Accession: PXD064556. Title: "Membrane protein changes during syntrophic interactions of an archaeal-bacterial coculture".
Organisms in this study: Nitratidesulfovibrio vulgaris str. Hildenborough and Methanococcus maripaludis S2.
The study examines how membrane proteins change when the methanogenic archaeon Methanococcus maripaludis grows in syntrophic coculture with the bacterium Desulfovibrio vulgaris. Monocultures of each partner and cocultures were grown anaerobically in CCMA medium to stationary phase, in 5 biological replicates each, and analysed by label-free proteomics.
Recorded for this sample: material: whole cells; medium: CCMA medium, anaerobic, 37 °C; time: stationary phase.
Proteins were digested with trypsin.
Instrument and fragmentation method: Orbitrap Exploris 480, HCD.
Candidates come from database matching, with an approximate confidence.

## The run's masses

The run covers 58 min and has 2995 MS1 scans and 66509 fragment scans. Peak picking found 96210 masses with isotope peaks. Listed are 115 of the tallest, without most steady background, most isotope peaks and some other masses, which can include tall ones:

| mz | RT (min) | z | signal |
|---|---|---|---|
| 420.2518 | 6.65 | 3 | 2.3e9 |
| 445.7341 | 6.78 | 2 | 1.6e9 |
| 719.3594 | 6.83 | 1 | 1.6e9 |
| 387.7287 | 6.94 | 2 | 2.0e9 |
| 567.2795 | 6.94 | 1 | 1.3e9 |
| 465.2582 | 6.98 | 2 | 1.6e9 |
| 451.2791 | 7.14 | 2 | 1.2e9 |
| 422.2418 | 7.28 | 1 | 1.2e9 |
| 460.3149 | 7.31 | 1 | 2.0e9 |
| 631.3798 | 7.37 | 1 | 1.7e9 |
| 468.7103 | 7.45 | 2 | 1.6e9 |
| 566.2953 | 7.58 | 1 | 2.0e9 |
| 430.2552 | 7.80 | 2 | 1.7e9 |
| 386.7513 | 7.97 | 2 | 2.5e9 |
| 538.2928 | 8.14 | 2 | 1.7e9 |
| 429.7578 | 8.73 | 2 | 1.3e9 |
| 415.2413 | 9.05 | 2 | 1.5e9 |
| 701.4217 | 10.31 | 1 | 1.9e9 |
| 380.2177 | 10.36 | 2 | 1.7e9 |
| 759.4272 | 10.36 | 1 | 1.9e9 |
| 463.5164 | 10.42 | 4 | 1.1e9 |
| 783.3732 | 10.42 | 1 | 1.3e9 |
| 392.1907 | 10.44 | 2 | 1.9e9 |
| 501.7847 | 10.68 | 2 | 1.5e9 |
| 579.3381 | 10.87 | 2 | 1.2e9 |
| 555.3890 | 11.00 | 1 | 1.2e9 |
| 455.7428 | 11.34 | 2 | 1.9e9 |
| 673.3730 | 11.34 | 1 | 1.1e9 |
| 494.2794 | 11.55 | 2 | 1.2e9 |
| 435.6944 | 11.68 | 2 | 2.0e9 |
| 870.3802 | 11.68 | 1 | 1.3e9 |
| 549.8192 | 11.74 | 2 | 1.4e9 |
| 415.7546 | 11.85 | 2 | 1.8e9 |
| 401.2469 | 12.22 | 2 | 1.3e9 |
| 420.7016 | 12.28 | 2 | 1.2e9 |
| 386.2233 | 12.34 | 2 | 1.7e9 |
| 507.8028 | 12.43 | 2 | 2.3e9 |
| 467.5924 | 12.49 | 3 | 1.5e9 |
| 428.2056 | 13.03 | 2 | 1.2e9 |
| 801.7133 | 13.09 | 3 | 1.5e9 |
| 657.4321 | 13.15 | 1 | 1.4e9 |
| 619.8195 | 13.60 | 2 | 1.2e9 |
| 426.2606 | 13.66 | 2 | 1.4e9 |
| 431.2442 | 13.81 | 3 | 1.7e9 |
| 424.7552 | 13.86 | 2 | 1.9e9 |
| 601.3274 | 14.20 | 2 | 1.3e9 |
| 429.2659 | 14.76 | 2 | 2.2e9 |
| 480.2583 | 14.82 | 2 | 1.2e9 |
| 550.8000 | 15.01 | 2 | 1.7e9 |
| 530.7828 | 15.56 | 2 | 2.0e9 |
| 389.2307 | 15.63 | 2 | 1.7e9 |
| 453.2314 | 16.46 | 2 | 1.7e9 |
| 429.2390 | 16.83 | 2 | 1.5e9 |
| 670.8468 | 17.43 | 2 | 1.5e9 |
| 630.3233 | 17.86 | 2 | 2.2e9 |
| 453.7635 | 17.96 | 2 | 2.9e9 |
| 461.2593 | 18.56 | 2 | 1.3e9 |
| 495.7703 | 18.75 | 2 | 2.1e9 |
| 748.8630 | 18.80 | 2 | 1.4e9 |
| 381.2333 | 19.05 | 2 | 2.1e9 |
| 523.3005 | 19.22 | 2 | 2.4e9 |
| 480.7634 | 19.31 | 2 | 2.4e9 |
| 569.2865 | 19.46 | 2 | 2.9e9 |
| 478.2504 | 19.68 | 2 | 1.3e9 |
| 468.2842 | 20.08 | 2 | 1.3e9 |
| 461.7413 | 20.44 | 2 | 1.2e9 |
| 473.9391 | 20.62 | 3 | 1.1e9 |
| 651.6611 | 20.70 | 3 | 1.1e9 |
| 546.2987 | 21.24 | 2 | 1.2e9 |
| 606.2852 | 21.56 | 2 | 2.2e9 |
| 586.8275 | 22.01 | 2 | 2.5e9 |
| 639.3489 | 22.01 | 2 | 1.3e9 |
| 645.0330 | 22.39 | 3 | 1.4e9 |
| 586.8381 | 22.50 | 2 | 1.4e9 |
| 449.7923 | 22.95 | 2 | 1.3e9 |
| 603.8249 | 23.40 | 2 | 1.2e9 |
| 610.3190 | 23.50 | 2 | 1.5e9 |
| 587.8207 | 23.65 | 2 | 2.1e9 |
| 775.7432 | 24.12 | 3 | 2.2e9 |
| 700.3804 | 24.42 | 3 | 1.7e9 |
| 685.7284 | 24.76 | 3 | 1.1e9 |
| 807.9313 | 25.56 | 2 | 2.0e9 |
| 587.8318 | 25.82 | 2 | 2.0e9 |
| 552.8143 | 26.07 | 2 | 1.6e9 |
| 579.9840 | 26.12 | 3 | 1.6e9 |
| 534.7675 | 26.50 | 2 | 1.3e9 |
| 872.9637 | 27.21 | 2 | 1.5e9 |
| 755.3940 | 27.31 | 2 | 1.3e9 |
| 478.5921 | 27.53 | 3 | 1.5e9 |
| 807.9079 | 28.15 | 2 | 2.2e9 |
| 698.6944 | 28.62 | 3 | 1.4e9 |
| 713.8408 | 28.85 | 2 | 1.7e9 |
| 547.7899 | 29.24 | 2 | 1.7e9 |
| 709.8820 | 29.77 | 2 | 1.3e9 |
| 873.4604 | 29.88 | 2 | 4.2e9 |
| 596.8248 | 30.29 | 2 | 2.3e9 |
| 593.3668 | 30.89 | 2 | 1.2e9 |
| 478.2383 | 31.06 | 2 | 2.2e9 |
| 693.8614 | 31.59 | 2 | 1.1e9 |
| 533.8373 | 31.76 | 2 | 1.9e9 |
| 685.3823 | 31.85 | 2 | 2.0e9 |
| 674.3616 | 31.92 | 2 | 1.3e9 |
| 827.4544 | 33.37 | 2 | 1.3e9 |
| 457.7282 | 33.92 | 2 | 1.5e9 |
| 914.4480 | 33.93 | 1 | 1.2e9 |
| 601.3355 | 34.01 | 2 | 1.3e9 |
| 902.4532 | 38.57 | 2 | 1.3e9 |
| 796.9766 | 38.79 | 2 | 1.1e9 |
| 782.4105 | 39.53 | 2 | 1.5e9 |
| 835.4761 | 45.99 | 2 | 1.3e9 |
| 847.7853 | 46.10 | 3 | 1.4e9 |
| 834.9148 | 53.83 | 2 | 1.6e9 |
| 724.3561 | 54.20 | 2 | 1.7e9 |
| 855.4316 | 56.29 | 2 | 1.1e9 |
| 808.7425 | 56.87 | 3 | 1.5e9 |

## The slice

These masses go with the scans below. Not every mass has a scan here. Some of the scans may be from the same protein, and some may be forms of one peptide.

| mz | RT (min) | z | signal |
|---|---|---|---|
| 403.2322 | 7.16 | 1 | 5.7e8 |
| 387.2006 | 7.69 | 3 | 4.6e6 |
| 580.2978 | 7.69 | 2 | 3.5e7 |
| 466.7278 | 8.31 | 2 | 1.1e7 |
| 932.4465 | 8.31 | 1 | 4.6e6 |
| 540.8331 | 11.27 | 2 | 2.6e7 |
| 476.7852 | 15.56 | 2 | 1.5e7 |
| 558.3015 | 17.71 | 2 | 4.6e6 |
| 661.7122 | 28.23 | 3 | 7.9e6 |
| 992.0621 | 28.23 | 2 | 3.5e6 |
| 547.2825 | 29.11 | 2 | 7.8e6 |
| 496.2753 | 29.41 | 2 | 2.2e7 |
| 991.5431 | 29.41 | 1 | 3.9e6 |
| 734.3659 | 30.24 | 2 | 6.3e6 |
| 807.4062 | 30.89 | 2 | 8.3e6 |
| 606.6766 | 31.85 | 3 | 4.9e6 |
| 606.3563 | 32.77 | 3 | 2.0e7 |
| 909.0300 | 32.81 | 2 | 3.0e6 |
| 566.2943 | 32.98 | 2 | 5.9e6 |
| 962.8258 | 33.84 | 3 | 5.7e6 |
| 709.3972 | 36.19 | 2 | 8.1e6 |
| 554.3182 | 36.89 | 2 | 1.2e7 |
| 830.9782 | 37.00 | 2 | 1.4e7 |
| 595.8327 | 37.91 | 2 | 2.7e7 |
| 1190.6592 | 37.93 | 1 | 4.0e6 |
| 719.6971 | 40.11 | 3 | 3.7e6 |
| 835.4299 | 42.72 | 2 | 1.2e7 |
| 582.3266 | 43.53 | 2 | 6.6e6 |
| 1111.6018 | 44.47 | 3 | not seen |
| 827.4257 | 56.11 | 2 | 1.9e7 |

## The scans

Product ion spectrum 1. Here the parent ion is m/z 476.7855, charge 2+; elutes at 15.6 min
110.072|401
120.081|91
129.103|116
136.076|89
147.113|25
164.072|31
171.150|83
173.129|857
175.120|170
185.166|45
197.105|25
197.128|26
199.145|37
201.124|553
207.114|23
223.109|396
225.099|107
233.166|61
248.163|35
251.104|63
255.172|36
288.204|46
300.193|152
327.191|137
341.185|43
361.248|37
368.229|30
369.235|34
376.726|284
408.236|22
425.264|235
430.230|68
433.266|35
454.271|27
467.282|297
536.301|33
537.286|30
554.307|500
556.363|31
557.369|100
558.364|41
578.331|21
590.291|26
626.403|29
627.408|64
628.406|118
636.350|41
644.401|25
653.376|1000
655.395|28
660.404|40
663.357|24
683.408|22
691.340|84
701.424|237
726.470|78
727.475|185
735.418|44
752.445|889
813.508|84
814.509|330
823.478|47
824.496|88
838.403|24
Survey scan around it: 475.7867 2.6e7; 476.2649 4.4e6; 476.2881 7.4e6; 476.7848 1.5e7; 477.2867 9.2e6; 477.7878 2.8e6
Shortlist:
1) SLVVEHLR	high, 99%
Annotated peaks:
mz,ion
653.376,y5
752.445,y6
173.129,a2
201.124,b2
554.307,y4
110.072,Imm-H
376.726,y6++
425.264,y3
175.120,y1
300.193,b3
327.191,y5++
171.150,VV-CO internal
288.204,y2
735.418,y6-NH3
636.350,y5-NH3
199.145,VV internal
433.266,y7++
536.301,y4-H2O
537.286,y4-NH3
408.236,y3-NH3

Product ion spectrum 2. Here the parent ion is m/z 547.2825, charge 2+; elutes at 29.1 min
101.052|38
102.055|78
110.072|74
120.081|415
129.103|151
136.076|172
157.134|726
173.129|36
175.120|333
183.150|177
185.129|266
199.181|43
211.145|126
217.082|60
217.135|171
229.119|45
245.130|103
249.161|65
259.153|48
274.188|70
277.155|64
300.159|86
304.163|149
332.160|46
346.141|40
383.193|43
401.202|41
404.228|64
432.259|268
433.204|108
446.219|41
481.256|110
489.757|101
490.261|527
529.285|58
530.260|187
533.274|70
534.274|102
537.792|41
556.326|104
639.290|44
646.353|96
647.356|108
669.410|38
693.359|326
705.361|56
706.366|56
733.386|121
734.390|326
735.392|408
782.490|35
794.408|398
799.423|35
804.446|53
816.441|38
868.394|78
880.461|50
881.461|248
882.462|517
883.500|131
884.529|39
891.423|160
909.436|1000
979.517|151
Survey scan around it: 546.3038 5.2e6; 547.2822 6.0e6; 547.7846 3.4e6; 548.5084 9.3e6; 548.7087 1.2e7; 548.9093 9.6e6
Shortlist:
1) ALDTFLEER	high, 99%
Annotated peaks:
mz,ion
909.436,y7
157.134,a2
120.081,Imm-F
794.408,y6
175.120,y1
693.359,y5
185.129,b2
530.260,b5-H2O
891.423,y7-H2O
304.163,y2
433.204,y3
300.159,b3
102.055,Imm-E
217.082,DT internal
229.119,LD internal
383.193,b4-H2O
401.202,b4
446.219,y7-H2O++
Another precursor seems to contribute: LPFSLEAASR [z=2] - b2 211.145, y4 404.228, y5 533.274, y6 646.353, y7 733.386, y8 880.461

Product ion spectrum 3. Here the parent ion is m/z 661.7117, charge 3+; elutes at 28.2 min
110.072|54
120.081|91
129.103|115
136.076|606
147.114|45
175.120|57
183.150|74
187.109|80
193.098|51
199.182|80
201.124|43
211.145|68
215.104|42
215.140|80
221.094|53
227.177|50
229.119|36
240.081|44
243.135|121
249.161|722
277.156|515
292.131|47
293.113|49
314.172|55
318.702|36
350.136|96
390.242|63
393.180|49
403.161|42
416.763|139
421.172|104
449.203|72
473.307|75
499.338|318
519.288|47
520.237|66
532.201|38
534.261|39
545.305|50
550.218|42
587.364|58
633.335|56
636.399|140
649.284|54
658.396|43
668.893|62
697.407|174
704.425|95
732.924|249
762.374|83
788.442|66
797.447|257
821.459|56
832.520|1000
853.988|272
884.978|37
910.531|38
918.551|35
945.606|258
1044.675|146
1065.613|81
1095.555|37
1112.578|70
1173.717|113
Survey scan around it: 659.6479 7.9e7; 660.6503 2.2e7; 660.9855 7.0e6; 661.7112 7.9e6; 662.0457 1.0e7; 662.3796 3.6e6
Shortlist:
1) YLIEAGYEVLPVHPVRK	high, 99%
Annotated peaks:
mz,ion
832.520,y7
249.161,a2
136.076,Imm-Y
277.156,b2
499.338,y4
853.988,y15++
945.606,y8
797.447,y14++
732.924,y13++
697.407,y12++
1044.675,y9
636.399,y5
416.763,y7++
243.135,IE internal
129.103,y1-H2O
1173.717,y10
421.172,EAGY internal
350.136,GYE internal
215.140,IE-CO internal
199.182,LI-CO internal
473.307,y8++
183.150,LP-CO internal
449.203,GYEV internal
211.145,LP internal
788.442,y14-H2O++
390.242,b3
668.893,y11++
587.364,y10++
314.172,IEA internal
110.072,Imm-H
221.094,GY internal
193.098,GY-CO internal
227.177,LI internal
293.113,YE internal
292.131,AGY internal
519.288,b4
147.114,y1
201.124,EV-CO internal
910.531,y16++
318.702,y5++
229.119,EV internal

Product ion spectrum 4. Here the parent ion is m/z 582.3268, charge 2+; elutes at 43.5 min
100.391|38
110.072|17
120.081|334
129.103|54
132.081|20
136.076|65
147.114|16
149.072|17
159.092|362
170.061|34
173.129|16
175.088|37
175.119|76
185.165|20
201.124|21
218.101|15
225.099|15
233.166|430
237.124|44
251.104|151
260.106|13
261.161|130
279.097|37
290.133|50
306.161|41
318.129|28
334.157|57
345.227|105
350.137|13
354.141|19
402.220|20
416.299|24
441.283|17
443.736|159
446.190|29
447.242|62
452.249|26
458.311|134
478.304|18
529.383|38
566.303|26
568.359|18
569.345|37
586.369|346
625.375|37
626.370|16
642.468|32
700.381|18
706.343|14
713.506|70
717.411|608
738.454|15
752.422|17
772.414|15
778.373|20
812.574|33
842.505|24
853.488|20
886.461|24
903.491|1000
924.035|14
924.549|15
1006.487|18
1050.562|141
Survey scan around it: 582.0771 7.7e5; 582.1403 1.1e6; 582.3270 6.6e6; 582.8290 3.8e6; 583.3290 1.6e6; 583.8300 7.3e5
Shortlist:
1) LFWMQLGIR	high, 99%
Annotated peaks:
mz,ion
903.491,y7
717.411,y6
233.166,a2
159.092,Imm-W
586.369,y5
120.081,Imm-F
443.736,y7-NH3++
1050.562,y8
458.311,y4
261.161,b2
345.227,y3
175.119,y1
447.242,b3
334.157,FW internal
290.133,WM-CO internal
306.161,FW-CO internal
569.345,y5-NH3
446.190,WMQ internal
318.129,WM internal
452.249,y7++
886.461,y7-NH3
700.381,y6-NH3
441.283,y4-NH3
706.343,b5
260.106,MQ internal

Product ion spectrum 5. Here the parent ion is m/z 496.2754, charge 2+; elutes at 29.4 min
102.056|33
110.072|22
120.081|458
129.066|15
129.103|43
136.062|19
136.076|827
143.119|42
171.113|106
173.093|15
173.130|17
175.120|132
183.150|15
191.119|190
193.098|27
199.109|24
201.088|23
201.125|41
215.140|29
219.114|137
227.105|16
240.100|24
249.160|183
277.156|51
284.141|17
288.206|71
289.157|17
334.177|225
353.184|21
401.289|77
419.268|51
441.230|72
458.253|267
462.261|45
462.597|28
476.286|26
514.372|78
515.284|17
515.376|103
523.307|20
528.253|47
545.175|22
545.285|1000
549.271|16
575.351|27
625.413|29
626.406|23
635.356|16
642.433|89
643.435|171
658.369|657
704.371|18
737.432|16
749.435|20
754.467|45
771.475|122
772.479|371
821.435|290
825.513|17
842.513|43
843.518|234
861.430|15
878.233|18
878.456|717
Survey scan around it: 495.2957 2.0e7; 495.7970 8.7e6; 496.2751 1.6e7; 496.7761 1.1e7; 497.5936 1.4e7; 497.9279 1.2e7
Shortlist:
1) LGYISPWR	high, 99%
Annotated peaks:
mz,ion
545.285,y4
136.076,Imm-Y
878.456,y7
658.369,y5
821.435,y6
458.253,y3
334.177,b3
249.160,YI-CO internal
175.120,y1
171.113,b2
441.230,y3-NH3
277.156,YI internal
528.253,y4-NH3
143.119,a2
201.125,IS internal
173.130,IS-CO internal
284.141,PW internal
861.430,y7-NH3
Another precursor seems to contribute: FAEQLLLR [z=2] - b2 219.114, y2 288.206, y3 401.289, y4 514.372, y5 642.433, y6 771.475, y7 842.513

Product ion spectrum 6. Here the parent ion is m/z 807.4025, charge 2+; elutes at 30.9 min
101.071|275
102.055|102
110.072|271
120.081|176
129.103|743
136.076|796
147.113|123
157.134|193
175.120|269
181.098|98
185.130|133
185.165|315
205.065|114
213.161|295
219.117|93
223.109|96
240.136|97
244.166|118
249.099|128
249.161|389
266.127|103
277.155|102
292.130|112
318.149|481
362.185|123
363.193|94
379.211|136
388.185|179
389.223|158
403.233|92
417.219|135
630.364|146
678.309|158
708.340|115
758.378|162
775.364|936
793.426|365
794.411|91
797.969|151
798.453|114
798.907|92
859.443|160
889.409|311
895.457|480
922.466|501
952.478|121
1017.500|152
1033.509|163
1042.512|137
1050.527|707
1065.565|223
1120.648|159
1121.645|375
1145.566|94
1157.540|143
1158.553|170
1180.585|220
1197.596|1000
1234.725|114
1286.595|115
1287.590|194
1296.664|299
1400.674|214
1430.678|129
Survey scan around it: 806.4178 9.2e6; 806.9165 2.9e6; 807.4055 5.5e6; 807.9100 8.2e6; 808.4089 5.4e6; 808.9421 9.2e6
Shortlist:
1) IGM[Oxidation]VFQEYNLVER	fairly high, 90%
Annotated peaks:
mz,ion
1197.596,y9
136.076,Imm-Y
1050.527,y8
922.466,y7
318.149,b3
793.426,y6
1296.664,y10
101.071,Imm-Q
175.120,y1
120.081,Imm-F
1033.509,y8-NH3
389.223,a4
630.364,y5
417.219,b4
102.055,Imm-E
403.233,y3

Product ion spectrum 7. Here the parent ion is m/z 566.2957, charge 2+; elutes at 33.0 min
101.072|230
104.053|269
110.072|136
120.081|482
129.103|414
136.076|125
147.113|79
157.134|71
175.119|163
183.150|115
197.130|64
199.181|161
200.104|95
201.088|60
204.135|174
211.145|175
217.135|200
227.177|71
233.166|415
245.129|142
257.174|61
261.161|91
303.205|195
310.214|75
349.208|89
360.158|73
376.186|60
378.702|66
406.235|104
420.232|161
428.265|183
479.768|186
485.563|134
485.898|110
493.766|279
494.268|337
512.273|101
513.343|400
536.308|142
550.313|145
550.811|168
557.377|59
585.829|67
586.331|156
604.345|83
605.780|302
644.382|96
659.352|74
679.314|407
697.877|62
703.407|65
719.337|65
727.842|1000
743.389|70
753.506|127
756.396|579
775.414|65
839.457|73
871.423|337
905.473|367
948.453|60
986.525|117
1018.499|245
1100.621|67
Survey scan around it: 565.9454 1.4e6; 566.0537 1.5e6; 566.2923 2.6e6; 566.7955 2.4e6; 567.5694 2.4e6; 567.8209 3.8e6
Shortlist:
1) IFDPFYTTK	high, 99%
Annotated peaks:
mz,ion
756.396,y6
120.081,Imm-F
233.166,a2
129.103,y1-H2O
494.268,y4-H2O
871.423,y7
1018.499,y8
136.076,Imm-Y
512.273,y4
261.161,b2
349.208,y3
147.113,y1
360.158,FDP internal
378.702,y6++
376.186,b3
Another precursor seems to contribute: KIANAHGFFIAQADMMPLVGK [z=4] - y2 204.135, y3 303.205, y5 513.343, y6 644.382, b8 839.457, b9 986.525

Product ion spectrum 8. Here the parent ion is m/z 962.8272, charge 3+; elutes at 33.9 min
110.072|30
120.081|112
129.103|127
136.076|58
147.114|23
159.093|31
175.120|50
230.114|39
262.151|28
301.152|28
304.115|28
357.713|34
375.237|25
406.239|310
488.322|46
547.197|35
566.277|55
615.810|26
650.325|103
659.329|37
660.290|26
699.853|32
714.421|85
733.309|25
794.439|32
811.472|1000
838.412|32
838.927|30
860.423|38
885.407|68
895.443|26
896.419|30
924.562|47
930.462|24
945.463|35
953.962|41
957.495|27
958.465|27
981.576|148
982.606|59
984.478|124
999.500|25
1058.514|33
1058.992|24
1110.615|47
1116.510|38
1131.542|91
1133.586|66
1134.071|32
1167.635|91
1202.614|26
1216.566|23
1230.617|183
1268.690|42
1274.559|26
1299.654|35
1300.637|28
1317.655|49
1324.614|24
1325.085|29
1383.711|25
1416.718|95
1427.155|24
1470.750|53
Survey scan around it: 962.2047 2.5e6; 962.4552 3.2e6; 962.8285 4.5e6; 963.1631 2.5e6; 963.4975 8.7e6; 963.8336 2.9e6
Shortlist:
1) TGAAPDRSEVFVSVSDTGEGIPPELLSR	high, 99%
Annotated peaks:
mz,ion
811.472,y7
406.239,y7++
1230.617,b12
981.576,y9
984.478,b10
120.081,Imm-F
650.325,b13-H2O++
1416.718,b14
1131.542,b11
1167.635,y11
714.421,y6
885.407,b9
566.277,b11++
1470.750,y14
175.120,y1
1317.655,b13
924.562,y8
1110.615,y10
488.322,y4
1268.690,y12
230.114,b3
860.423,b17++
659.329,b13++
1299.654,b13-H2O
357.713,y6++
699.853,b14-H2O++
794.439,y7-NH3
304.115,SDT internal
1300.637,b13-NH3
301.152,b4
262.151,y2
615.810,b12++
1202.614,a12
1383.711,y13
375.237,y3

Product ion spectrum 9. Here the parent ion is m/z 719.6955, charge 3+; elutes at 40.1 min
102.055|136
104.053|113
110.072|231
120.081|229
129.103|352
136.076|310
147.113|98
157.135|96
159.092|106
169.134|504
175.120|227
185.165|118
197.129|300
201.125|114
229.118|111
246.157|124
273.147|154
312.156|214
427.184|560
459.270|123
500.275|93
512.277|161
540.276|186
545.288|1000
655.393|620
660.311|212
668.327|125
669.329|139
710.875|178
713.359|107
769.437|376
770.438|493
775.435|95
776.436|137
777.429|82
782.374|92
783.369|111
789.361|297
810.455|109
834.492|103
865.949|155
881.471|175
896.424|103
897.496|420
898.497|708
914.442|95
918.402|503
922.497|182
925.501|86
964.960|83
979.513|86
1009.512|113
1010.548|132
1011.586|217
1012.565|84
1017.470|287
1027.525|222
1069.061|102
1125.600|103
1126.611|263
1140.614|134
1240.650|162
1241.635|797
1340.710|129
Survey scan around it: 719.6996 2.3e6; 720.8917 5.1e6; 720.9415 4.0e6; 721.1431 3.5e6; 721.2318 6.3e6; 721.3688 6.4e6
Shortlist:
1) ENAGWIKDLLVEEDPAAMR	fairly high, 90%
Annotated peaks:
mz,ion
545.288,y5
918.402,y8
789.361,y7
1017.470,y9
175.120,y1
1027.525,b9
660.311,y6
273.147,y5++
102.055,a1
1140.614,b10
104.053,Imm-M
1009.512,b9-H2O
159.092,Imm-W
896.424,b8-H2O
914.442,b8

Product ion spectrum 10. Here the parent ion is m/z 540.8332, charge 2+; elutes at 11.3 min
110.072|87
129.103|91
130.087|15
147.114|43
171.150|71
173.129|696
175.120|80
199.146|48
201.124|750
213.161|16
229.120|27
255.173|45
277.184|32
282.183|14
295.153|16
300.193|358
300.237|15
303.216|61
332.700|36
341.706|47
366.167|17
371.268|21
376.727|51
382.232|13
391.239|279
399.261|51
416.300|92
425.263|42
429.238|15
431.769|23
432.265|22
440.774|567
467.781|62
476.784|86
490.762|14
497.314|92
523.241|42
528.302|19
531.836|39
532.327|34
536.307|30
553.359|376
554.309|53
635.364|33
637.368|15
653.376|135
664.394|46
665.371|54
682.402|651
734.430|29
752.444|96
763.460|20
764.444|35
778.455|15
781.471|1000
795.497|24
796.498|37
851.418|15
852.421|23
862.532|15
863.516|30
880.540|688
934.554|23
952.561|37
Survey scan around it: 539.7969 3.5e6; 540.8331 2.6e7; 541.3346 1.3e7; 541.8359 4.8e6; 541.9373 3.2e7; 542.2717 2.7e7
Compared with scan 1, the neutral mass is about 128.10 Da heavier. The peaks in common include scan 1's b2 and b3. Moved by the same mass: scan 1's y1 to 303.216 (y2 here), y2 to 416.300 (y3 here), y3 to 553.359 (y4 here), y4 to 682.402 (y5 here), y5 to 781.471 (y6 here).
Shortlist:
1) SLVVEHLRK	high, 99%
Annotated peaks:
mz,ion
781.471,y6
201.124,b2
173.129,a2
880.540,y7
682.402,y5
440.774,y7++
553.359,y4
300.193,b3
391.239,y6++
416.300,y3
497.314,y8++
129.103,y1-H2O
110.072,Imm-H
171.150,VV-CO internal
467.781,b8++
303.216,y2
665.371,b6
399.261,b4
199.146,VV internal
341.706,y5++
664.394,y5-H2O
147.114,y1
332.700,y5-H2O++
764.444,y6-NH3
277.184,y4++
863.516,y7-NH3
229.120,VE internal
934.554,b8
431.769,y7-H2O++
432.265,y7-NH3++
371.268,a4
763.460,y6-H2O
528.302,b5
213.161,LV internal
862.532,y7-H2O
130.087,y1-NH3
637.368,a6
778.455,b7
282.183,b3-H2O
382.232,y6-H2O++

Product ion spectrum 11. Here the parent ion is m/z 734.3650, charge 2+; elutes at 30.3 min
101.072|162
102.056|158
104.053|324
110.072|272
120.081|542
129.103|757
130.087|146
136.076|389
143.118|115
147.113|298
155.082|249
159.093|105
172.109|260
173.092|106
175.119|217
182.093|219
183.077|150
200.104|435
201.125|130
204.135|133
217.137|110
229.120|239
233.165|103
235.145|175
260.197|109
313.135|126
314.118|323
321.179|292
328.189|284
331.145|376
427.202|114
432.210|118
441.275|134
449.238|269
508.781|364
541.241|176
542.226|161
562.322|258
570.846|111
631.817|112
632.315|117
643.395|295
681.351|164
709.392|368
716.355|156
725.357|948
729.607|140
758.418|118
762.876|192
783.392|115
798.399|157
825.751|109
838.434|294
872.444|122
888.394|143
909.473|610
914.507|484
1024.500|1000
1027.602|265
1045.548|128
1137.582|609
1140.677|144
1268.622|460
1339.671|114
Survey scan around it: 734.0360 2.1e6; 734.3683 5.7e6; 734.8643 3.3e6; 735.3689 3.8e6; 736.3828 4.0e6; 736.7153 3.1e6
Shortlist:
1) QAMLDAEFLQSSK	high, 99%
Annotated peaks:
mz,ion
1024.500,y9
725.357,p-H2O++
129.103,y1-H2O
909.473,y8
1137.582,y10
120.081,Imm-F
1268.622,y11
200.104,b2
331.145,b3
709.392,y6
104.053,Imm-M
314.118,b3-NH3
147.113,y1
838.434,y7
321.179,y3
449.238,y4
172.109,a2
562.322,y5
229.120,LD internal
182.093,b2-H2O
541.241,b5-H2O
101.072,a1
542.226,b5-NH3
102.056,Imm-E
183.077,b2-NH3
130.087,y1-NH3
888.394,b8-H2O
201.125,LD-CO internal
313.135,b3-H2O
432.210,y4-NH3
1339.671,y12
427.202,b4-NH3

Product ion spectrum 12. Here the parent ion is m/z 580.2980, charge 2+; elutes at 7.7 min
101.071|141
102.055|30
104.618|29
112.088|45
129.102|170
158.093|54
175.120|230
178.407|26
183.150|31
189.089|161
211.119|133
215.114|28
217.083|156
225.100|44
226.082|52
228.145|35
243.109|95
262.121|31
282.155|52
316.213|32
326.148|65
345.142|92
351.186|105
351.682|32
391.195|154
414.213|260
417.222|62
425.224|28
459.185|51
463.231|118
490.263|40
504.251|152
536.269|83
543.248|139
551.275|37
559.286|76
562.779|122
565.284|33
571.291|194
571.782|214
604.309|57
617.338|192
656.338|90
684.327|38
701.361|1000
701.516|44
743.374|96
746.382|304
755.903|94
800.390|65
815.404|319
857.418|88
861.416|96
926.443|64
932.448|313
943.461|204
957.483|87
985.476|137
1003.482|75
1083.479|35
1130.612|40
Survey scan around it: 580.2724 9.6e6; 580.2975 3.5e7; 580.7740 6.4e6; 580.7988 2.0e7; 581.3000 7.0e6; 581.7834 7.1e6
Shortlist:
1) ARADELSGGQR	high, 99%
Annotated peaks:
mz,ion
932.448,y9
746.382,y7
414.213,b4
175.120,y1
571.782,p-NH3++
571.291,p-H2O++
617.338,y6
504.251,y5
101.071,Imm-Q
543.248,b5
985.476,b10
211.119,b2-NH3
743.374,b7
861.416,y8
243.109,GGQ internal
656.338,b6
857.418,b9
957.483,a10
536.269,y10-NH3++
800.390,b8
417.222,y4
158.093,y1-NH3
282.155,b3-NH3
112.088,Imm-R-NH3
228.145,b2
102.055,Imm-E
Another precursor seems to contribute: SEQNPNVSER [z=2] - b2 217.083, b3 345.142, y3 391.195, b4 459.185, y4 490.263, y5 604.309, y6 701.361, y7 815.404, y8 943.461

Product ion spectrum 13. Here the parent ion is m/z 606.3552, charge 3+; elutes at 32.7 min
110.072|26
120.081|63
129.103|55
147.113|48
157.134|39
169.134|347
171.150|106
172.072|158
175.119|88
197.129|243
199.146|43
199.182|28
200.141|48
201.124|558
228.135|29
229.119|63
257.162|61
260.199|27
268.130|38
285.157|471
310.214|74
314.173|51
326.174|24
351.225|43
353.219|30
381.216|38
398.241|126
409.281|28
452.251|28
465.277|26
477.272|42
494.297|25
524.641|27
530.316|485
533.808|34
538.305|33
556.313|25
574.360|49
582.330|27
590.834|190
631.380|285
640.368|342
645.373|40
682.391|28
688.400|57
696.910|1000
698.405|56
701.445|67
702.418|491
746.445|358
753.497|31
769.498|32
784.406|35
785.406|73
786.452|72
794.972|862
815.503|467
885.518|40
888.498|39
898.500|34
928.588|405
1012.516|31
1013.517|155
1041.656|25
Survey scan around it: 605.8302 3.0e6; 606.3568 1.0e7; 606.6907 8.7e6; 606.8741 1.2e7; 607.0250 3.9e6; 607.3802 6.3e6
Shortlist:
1) DIPVLVNIHDVTLGRR	high, 99%
Annotated peaks:
mz,ion
696.910,y12++
794.972,y14++
201.124,a2
530.316,y14+++
746.445,y13++
169.134,PV-CO internal
640.368,y11++
197.129,PV internal
590.834,y10++
175.119,y1
310.214,IPV internal
786.452,y14-NH3++
701.445,y6
229.119,b2
688.400,y12-NH3++
200.141,NI-CO internal
351.225,y6++
477.272,y8++
533.808,y9++
228.135,NI internal
409.281,PVLV internal
110.072,Imm-H
326.174,b3
Another precursor seems to contribute: NGLLLAGGGSLLK [z=2] - y1 147.113, b2 172.072, y2 260.199, b3 285.157, b4 398.241, y6 574.360, y7 631.380, y8 702.418, y9 815.503, y10 928.588

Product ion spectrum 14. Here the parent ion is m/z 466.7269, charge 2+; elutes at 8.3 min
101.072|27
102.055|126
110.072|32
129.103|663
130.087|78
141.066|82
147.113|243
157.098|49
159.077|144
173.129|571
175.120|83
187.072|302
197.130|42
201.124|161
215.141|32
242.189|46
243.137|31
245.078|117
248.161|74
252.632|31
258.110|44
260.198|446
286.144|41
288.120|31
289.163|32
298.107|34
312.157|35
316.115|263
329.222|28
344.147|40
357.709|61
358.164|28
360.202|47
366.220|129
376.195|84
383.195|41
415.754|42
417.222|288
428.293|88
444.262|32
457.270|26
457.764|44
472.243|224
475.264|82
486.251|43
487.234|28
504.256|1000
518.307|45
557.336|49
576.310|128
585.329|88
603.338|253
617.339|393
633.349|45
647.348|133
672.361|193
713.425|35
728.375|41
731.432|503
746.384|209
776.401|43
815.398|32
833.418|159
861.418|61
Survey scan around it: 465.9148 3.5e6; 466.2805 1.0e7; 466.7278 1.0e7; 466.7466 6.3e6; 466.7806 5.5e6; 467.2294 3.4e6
Against scan 12, the neutral mass is about 227.14 Da lighter. The peaks in common include that scan's y1, y4, y5, y6, y7 and y8. Shifted by that mass: that scan's b4 to 187.072 (b2 here).
Shortlist:
1) ADELSGGQR	high, 99%
Annotated peaks:
mz,ion
504.256,y5
617.339,y6
187.072,b2
417.222,y4
316.115,b3
746.384,y7
159.077,a2
102.055,Imm-E
175.120,y1
861.418,y8
360.202,y3
486.251,y5-H2O
728.375,y7-H2O
298.107,b3-H2O
252.632,y5++
288.120,a3
487.234,y5-NH3
358.164,DEL internal
101.072,Imm-Q

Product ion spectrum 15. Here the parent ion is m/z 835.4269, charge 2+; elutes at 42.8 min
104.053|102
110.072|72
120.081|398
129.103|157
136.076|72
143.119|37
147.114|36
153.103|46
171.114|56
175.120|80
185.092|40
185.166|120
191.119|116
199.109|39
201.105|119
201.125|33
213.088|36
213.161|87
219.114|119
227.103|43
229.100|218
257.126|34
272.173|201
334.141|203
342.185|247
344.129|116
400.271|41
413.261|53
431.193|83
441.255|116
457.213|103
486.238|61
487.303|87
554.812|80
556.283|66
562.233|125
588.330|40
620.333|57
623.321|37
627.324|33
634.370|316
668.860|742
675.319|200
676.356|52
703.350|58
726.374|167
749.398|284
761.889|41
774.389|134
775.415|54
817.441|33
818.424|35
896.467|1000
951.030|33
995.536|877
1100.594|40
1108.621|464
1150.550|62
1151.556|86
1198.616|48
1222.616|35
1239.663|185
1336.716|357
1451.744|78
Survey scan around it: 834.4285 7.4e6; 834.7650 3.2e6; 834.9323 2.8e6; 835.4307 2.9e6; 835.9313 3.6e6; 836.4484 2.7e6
Shortlist:
1) AFDLLDM[Oxidation]VGLADFAR	low, 55%
Annotated peaks:
mz,ion
668.860,y12++
120.081,Imm-F
1336.716,y12
749.398,y7
334.141,b3
726.374,y13++
219.114,b2
201.105,b2-H2O
191.119,a2
104.053,Imm-M
175.120,y1
1451.744,y13

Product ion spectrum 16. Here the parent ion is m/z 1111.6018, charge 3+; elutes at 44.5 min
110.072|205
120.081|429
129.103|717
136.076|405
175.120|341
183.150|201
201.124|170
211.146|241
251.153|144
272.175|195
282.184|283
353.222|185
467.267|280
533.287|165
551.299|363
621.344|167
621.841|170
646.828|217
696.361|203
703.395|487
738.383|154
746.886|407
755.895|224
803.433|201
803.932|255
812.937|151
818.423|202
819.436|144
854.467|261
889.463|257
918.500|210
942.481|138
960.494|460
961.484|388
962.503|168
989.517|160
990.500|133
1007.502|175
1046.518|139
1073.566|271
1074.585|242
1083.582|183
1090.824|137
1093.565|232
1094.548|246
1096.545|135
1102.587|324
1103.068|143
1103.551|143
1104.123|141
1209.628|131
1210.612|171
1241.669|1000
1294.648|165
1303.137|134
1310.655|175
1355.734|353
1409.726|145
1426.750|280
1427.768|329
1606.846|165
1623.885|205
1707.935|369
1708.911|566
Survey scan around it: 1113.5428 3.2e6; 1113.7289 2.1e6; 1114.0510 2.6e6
Shortlist:
1) IHAASAPGQGATFTVTLPLAANPALAADGMLNLR picked at isotope +2	fairly high, 90%
Annotated peaks:
mz,ion
1241.669,y12
703.395,y6
960.494,y9
120.081,Imm-F
746.886,b16-H2O++
961.484,b11
1707.935,y17
551.299,b6
1355.734,y13
175.120,y1
282.184,PLA internal
467.267,PLAAN internal
1426.750,y14
1073.566,y10
854.467,y17++
889.463,y8
803.932,b17-NH3++
211.146,LP internal
755.895,b16++
646.828,b14-H2O++
1623.885,b17
110.072,Imm-H
696.361,b15-H2O++
818.423,y7
183.150,LP-CO internal
803.433,b17-H2O++
353.222,PLAA internal
1310.655,b14
201.124,TV internal
621.841,y12++ isotope
621.344,y12++
1606.846,b17-NH3
533.287,b6-H2O
1409.726,b15
251.153,b2
942.481,y9-H2O
1209.628,b13

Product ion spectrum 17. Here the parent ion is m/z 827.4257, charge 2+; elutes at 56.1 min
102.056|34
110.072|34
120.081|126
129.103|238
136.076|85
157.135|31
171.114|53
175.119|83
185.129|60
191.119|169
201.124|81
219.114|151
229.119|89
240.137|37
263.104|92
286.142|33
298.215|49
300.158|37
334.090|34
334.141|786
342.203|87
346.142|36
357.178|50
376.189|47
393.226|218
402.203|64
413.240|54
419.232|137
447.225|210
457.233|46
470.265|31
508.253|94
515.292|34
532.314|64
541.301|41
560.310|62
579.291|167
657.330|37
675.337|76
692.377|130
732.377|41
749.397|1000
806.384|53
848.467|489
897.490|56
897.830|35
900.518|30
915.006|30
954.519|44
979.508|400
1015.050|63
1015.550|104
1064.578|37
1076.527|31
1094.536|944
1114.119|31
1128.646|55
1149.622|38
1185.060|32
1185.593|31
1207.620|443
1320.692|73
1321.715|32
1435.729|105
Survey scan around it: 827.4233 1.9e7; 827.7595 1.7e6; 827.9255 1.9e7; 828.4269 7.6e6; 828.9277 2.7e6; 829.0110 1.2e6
Shortlist:
1) AFDLLDMVGLADFAR	high, 99%
Annotated peaks:
mz,ion
749.397,y7
1094.536,y10
334.141,b3
848.467,y8
1207.620,y11
979.508,y9
393.226,y3
447.225,b4
191.119,a2
579.291,y5
219.114,b2
419.232,a4
692.377,y6
120.081,Imm-F
1435.729,y13
508.253,y4
263.104,FD internal
229.119,DL internal
342.203,DLL internal
175.119,y1
201.124,DL-CO internal
675.337,b6
1320.692,y12
532.314,a5
560.310,b5
185.129,LA internal
806.384,b7
171.114,GL internal
357.178,GLAD internal
376.189,FDL internal
457.233,DLLD internal
732.377,y7-NH3
300.158,LAD internal
657.330,b6-H2O
346.142,DMV internal
157.135,LA-CO internal
1076.527,y10-H2O

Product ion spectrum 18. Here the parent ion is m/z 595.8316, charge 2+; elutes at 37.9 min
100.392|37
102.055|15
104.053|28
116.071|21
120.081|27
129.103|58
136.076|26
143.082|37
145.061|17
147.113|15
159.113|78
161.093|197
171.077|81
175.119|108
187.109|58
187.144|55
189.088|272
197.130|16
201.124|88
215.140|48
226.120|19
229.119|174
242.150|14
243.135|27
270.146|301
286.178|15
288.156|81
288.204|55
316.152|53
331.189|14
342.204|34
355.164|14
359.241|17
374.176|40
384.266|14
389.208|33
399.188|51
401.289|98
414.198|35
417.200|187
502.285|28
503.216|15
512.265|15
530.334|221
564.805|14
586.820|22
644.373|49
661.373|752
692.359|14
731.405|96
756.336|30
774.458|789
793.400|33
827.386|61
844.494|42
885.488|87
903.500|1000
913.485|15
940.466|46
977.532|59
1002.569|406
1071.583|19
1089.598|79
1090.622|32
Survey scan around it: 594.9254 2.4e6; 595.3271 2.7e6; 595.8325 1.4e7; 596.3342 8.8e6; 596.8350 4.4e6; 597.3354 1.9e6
Shortlist:
1) TSVEIMELLR	high, 99%
Annotated peaks:
mz,ion
903.500,y7
774.458,y6
661.373,y5
1002.569,y8
270.146,b3-H2O
189.088,b2
530.334,y4
161.093,a2
417.200,b4
229.119,VE internal
175.119,y1
401.289,y3
201.124,VE-CO internal
885.488,y7-H2O
288.156,b3
171.077,b2-H2O
1089.598,y9
159.113,SV-CO internal
187.109,SV internal
288.204,y2
316.152,SVE internal
399.188,b4-H2O
215.140,EI-CO internal
374.176,EIM internal
342.204,VEI internal
389.208,a4
104.053,Imm-M
243.135,EI internal
586.820,p-H2O++
1071.583,y9-H2O
102.055,Imm-E
503.216,EIME internal
384.266,y3-NH3
331.189,y5++
Another precursor seems to contribute: QGRPAMDALLSGLDLAR [z=3] - y3 359.241, y6 644.373, y7 731.405, b8 827.386, y8 844.494, b9 940.466

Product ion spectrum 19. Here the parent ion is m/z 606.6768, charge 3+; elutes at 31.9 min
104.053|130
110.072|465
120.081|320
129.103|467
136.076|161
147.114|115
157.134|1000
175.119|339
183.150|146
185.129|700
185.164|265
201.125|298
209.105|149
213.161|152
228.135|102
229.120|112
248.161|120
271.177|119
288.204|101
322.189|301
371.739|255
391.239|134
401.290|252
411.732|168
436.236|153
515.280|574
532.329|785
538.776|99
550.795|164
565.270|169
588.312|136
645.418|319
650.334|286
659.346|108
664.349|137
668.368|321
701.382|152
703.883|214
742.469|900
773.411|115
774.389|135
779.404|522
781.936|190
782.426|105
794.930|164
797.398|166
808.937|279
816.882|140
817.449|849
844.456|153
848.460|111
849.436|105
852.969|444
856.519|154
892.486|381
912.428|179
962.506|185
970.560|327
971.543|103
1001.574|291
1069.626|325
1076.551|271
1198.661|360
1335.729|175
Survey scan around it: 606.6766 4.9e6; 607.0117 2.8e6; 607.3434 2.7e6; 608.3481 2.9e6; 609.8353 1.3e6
Shortlist:
1) LAAGVAHEVNNPLMLIR	high, 99%
Annotated peaks:
mz,ion
157.134,a2
742.469,y6
817.449,y15++
532.329,y4
185.129,b2
110.072,Imm-H
852.969,y16++
1198.661,y10
175.119,y1
970.560,y8
1069.626,y9
668.368,y11++
645.418,y5
201.125,EV-CO internal
808.937,y15-NH3++
1076.551,b11
371.739,y6++
401.290,y3
703.883,y12++
781.936,y14++
962.506,b10
1335.729,y11
856.519,y7
844.456,y16-NH3++
209.105,AH internal
104.053,Imm-M
271.177,y2-NH3
773.411,y14-NH3++
229.120,EV internal
848.460,b9
228.135,AGV internal
288.204,y2
538.776,b11++

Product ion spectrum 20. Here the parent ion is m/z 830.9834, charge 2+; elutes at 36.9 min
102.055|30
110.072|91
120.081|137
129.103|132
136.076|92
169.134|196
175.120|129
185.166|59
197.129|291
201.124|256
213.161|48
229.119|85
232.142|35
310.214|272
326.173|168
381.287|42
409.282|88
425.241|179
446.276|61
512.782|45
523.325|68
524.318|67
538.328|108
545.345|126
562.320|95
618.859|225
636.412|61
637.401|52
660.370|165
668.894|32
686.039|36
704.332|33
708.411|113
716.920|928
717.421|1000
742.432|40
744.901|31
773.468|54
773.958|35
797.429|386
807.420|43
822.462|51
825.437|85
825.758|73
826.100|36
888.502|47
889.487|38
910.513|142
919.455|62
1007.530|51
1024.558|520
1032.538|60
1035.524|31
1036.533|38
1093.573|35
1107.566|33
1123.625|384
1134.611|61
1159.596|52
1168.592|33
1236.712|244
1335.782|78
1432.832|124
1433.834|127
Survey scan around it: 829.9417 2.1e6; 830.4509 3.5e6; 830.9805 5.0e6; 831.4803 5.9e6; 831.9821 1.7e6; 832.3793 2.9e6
Against scan 13, the neutral mass is about 156.09 Da lighter. Shared peaks include that scan's b2, b3 and y1. Shifted by that mass, divided by the ion's charge: scan 13's y6 to 545.345 (y5 here), y10++ to 512.782 (y9++ here), y11++ to 562.320 (y10++ here), y12++ to 618.859 (y11++ here), y14++ to 716.920 (y13++ here).
Shortlist:
1) DIPVLVNIHDVTLGR	fairly high, 90%
Annotated peaks:
mz,ion
717.421,y13++ isotope
716.920,y13++
1024.558,y9
797.429,y7
1123.625,y10
197.129,PV internal
310.214,IPV internal
201.124,a2
1236.712,y11
618.859,y11++
169.134,PV-CO internal
425.241,b4
326.173,b3
660.370,y6
910.513,y8
175.120,y1
1433.834,y13 isotope
545.345,y5
1432.832,y13
708.411,y13-NH3++
538.328,b5
562.320,y10++
110.072,Imm-H
409.282,PVLV internal
229.119,b2
1335.782,y12
523.325,PVLVN internal
446.276,y4
636.412,PVLVNI internal
185.166,VL-CO internal
773.468,y14++
637.401,b6
822.462,p-NH3++
1007.530,y9-NH3
213.161,VL internal
512.782,y9++
232.142,y2

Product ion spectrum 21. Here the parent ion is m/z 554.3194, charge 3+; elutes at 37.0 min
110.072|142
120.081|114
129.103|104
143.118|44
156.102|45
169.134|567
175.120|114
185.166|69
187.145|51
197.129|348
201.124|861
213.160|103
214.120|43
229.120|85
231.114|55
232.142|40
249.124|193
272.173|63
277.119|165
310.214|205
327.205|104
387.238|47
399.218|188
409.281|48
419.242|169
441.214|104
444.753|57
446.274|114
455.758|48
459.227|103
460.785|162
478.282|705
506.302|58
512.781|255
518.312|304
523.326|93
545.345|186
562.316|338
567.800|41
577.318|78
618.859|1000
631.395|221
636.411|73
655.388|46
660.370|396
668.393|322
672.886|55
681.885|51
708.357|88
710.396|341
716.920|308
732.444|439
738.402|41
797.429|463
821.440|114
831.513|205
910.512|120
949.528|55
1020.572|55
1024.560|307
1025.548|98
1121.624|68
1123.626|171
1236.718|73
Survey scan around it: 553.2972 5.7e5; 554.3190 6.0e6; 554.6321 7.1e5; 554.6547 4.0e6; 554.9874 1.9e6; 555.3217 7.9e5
Same neutral mass as scan 20, at another charge and at about the same time. Recurring here: that scan's y8, y9, y9++, y10, y10++, y11, y11++ and y13++.
Shortlist:
1) DIPVLVNIHDVTLGR	high, 99%
Annotated peaks:
mz,ion
618.859,y11++
201.124,a2
478.282,y13+++
169.134,PV-CO internal
797.429,y7
660.370,y6
197.129,PV internal
562.316,y10++
668.393,y12++
716.920,y13++
1024.560,y9
512.781,y9++
310.214,IPV internal
399.218,y7++
545.345,y5
1123.626,y10
110.072,Imm-H
910.512,y8
175.120,y1
446.274,y4
327.205,LVN internal
213.160,VL internal
523.326,PVLVN internal
229.120,b2
636.411,PVLVNI internal
1236.718,y11
185.166,VL-CO internal
409.281,PVLV internal
455.758,y8++
214.120,VN internal
232.142,y2
Another precursor seems to contribute: EFVTLVFPR [z=2] - y2 272.173, b2 277.119, y3 419.242, y4 518.312, y5 631.395, y6 732.444, y7 831.513

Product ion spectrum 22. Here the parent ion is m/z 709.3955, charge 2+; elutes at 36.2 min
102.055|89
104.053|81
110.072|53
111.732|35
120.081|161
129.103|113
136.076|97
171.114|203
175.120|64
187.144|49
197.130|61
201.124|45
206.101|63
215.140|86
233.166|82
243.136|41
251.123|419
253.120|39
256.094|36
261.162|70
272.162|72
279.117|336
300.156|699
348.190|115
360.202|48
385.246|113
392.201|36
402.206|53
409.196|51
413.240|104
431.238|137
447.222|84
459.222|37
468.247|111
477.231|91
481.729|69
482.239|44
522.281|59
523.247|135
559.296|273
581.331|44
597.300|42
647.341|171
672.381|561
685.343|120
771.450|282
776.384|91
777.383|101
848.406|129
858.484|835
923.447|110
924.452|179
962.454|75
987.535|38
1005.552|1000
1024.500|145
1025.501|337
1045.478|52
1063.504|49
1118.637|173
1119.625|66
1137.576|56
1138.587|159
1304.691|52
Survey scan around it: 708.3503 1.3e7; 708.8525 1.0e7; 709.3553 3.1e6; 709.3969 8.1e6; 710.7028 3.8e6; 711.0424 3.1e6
Shortlist:
1) LGEIFSVIQANAR	high, 99%
Annotated peaks:
mz,ion
1005.552,y9
858.484,y8
300.156,b3
672.381,y6
771.450,y7
559.296,y5
171.114,b2
1118.637,y10
647.341,b6
120.081,Imm-F
431.238,y4
385.246,a4
413.240,b4
102.055,Imm-E
215.140,EI-CO internal
233.166,IF-CO internal
272.162,a3
261.162,IF internal
175.120,y1
1304.691,y12
360.202,y3
243.136,EI internal
Another precursor seems to contribute: MFITFEGIEGSGK [z=2] - b2 279.117, y4 348.190, b3 392.201, y5 477.231, y8 776.384, y9 923.447, y10 1024.500, y11 1137.576

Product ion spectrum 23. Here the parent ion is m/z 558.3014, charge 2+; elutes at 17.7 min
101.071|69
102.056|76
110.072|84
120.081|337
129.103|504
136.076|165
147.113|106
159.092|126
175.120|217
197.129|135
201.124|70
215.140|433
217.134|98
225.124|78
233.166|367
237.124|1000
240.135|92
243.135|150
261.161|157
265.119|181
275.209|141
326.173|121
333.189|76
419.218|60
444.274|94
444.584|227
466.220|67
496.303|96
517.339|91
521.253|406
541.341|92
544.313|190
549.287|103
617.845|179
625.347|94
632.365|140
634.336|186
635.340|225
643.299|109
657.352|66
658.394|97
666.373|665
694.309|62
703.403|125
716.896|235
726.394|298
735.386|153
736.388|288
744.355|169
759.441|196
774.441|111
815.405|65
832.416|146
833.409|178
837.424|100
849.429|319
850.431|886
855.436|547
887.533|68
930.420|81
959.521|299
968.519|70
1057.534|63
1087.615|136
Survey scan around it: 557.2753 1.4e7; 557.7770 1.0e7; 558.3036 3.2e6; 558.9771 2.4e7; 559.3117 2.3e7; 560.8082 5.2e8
Shortlist:
1) FLETEALHR	high, 99%
Annotated peaks:
mz,ion
855.436,y7
233.166,a2
120.081,Imm-F
726.394,y6
175.120,y1
261.161,b2
837.424,y7-H2O
496.303,y4
625.347,y5
110.072,Imm-H
102.056,Imm-E
968.519,y8
419.218,y7-H2O++
Another precursor seems to contribute: ELTPFKGQAADLEKK [z=3] - y1 147.113, b2 243.135, y2 275.209, y4 517.339, y5 632.365, y6 703.403, y7 774.441, y9 959.521, y10 1087.615

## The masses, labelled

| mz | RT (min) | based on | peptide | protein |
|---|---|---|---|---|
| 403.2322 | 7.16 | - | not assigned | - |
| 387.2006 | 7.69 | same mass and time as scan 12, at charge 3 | ARADELSGGQR | phnC |
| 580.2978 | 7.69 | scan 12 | ARADELSGGQR | phnC |
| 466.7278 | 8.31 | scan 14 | ADELSGGQR | phnC |
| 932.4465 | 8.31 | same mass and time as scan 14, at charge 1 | ADELSGGQR | phnC |
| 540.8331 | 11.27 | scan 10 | SLVVEHLRK | phnC |
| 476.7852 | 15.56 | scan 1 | SLVVEHLR | phnC |
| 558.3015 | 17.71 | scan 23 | FLETEALHR | histidine kinase (Q726D7) |
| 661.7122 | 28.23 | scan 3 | YLIEAGYEVLPVHPVRK | Coenzyme A binding protein (Q72DC8) |
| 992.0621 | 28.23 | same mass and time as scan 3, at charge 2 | YLIEAGYEVLPVHPVRK | Coenzyme A binding protein (Q72DC8) |
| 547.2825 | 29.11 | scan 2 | ALDTFLEER | histidine kinase (Q726D7) |
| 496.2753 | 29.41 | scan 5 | LGYISPWR | phnC |
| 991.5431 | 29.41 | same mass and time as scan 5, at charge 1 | LGYISPWR | phnC |
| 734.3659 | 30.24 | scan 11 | QAMLDAEFLQSSK | histidine kinase (Q726D7) |
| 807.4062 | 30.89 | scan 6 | IGM[Oxidation]VFQEYNLVER | phnC |
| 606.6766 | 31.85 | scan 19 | LAAGVAHEVNNPLMLIR | histidine kinase (Q726D7) |
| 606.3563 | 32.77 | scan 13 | DIPVLVNIHDVTLGRR | phnC |
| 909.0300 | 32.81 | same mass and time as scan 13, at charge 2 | DIPVLVNIHDVTLGRR | phnC |
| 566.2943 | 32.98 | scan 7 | IFDPFYTTK | histidine kinase (Q726D7) |
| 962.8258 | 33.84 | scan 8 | TGAAPDRSEVFVSVSDTGEGIPPELLSR | histidine kinase (Q726D7) |
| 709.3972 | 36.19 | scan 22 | LGEIFSVIQANAR | histidine kinase (Q726D7) |
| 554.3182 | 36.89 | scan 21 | DIPVLVNIHDVTLGR | phnC |
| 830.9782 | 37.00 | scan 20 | DIPVLVNIHDVTLGR | phnC |
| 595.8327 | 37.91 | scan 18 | TSVEIMELLR | phnC |
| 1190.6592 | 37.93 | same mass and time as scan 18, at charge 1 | TSVEIMELLR | phnC |
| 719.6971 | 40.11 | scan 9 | ENAGWIKDLLVEEDPAAMR | histidine kinase (Q726D7) |
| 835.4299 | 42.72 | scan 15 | AFDLLDM[Oxidation]VGLADFAR (uncertain) | phnC, if the peptide is right |
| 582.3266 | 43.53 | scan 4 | LFWMQLGIR | Coenzyme A binding protein (Q72DC8) |
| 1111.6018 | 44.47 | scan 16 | IHAASAPGQGATFTVTLPLAANPALAADGMLNLR picked at isotope +2 | histidine kinase (Q726D7) |
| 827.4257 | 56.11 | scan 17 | AFDLLDMVGLADFAR | phnC |

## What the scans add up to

- Scans 1, 5, 6, 10, 12, 13, 14, 17, 18, 20 and 21: 10 peptides of Phosphonates import ATP-binding protein PhnC (phnC, Q72AQ6, Nitratidesulfovibrio vulgaris). These scans cover residues 17-25, 97-109, 121-128, 142-167, 196-205 and 212-227 of its 265 residues. Scan 15 may belong here too.
- Scans 2, 7, 8, 9, 11, 16, 19, 22 and 23: 9 peptides of histidine kinase (DVU_3216, Q726D7, Nitratidesulfovibrio vulgaris). These scans cover residues 58-66, 88-100, 311-323, 330-365, 417-425, 472-508 and 532-565 of its 565 residues.
- Scans 3 and 4: 2 peptides of Coenzyme A binding protein (DVU_1001, Q72DC8, Nitratidesulfovibrio vulgaris). These scans cover residues 30-46 and 92-100 of its 134 residues.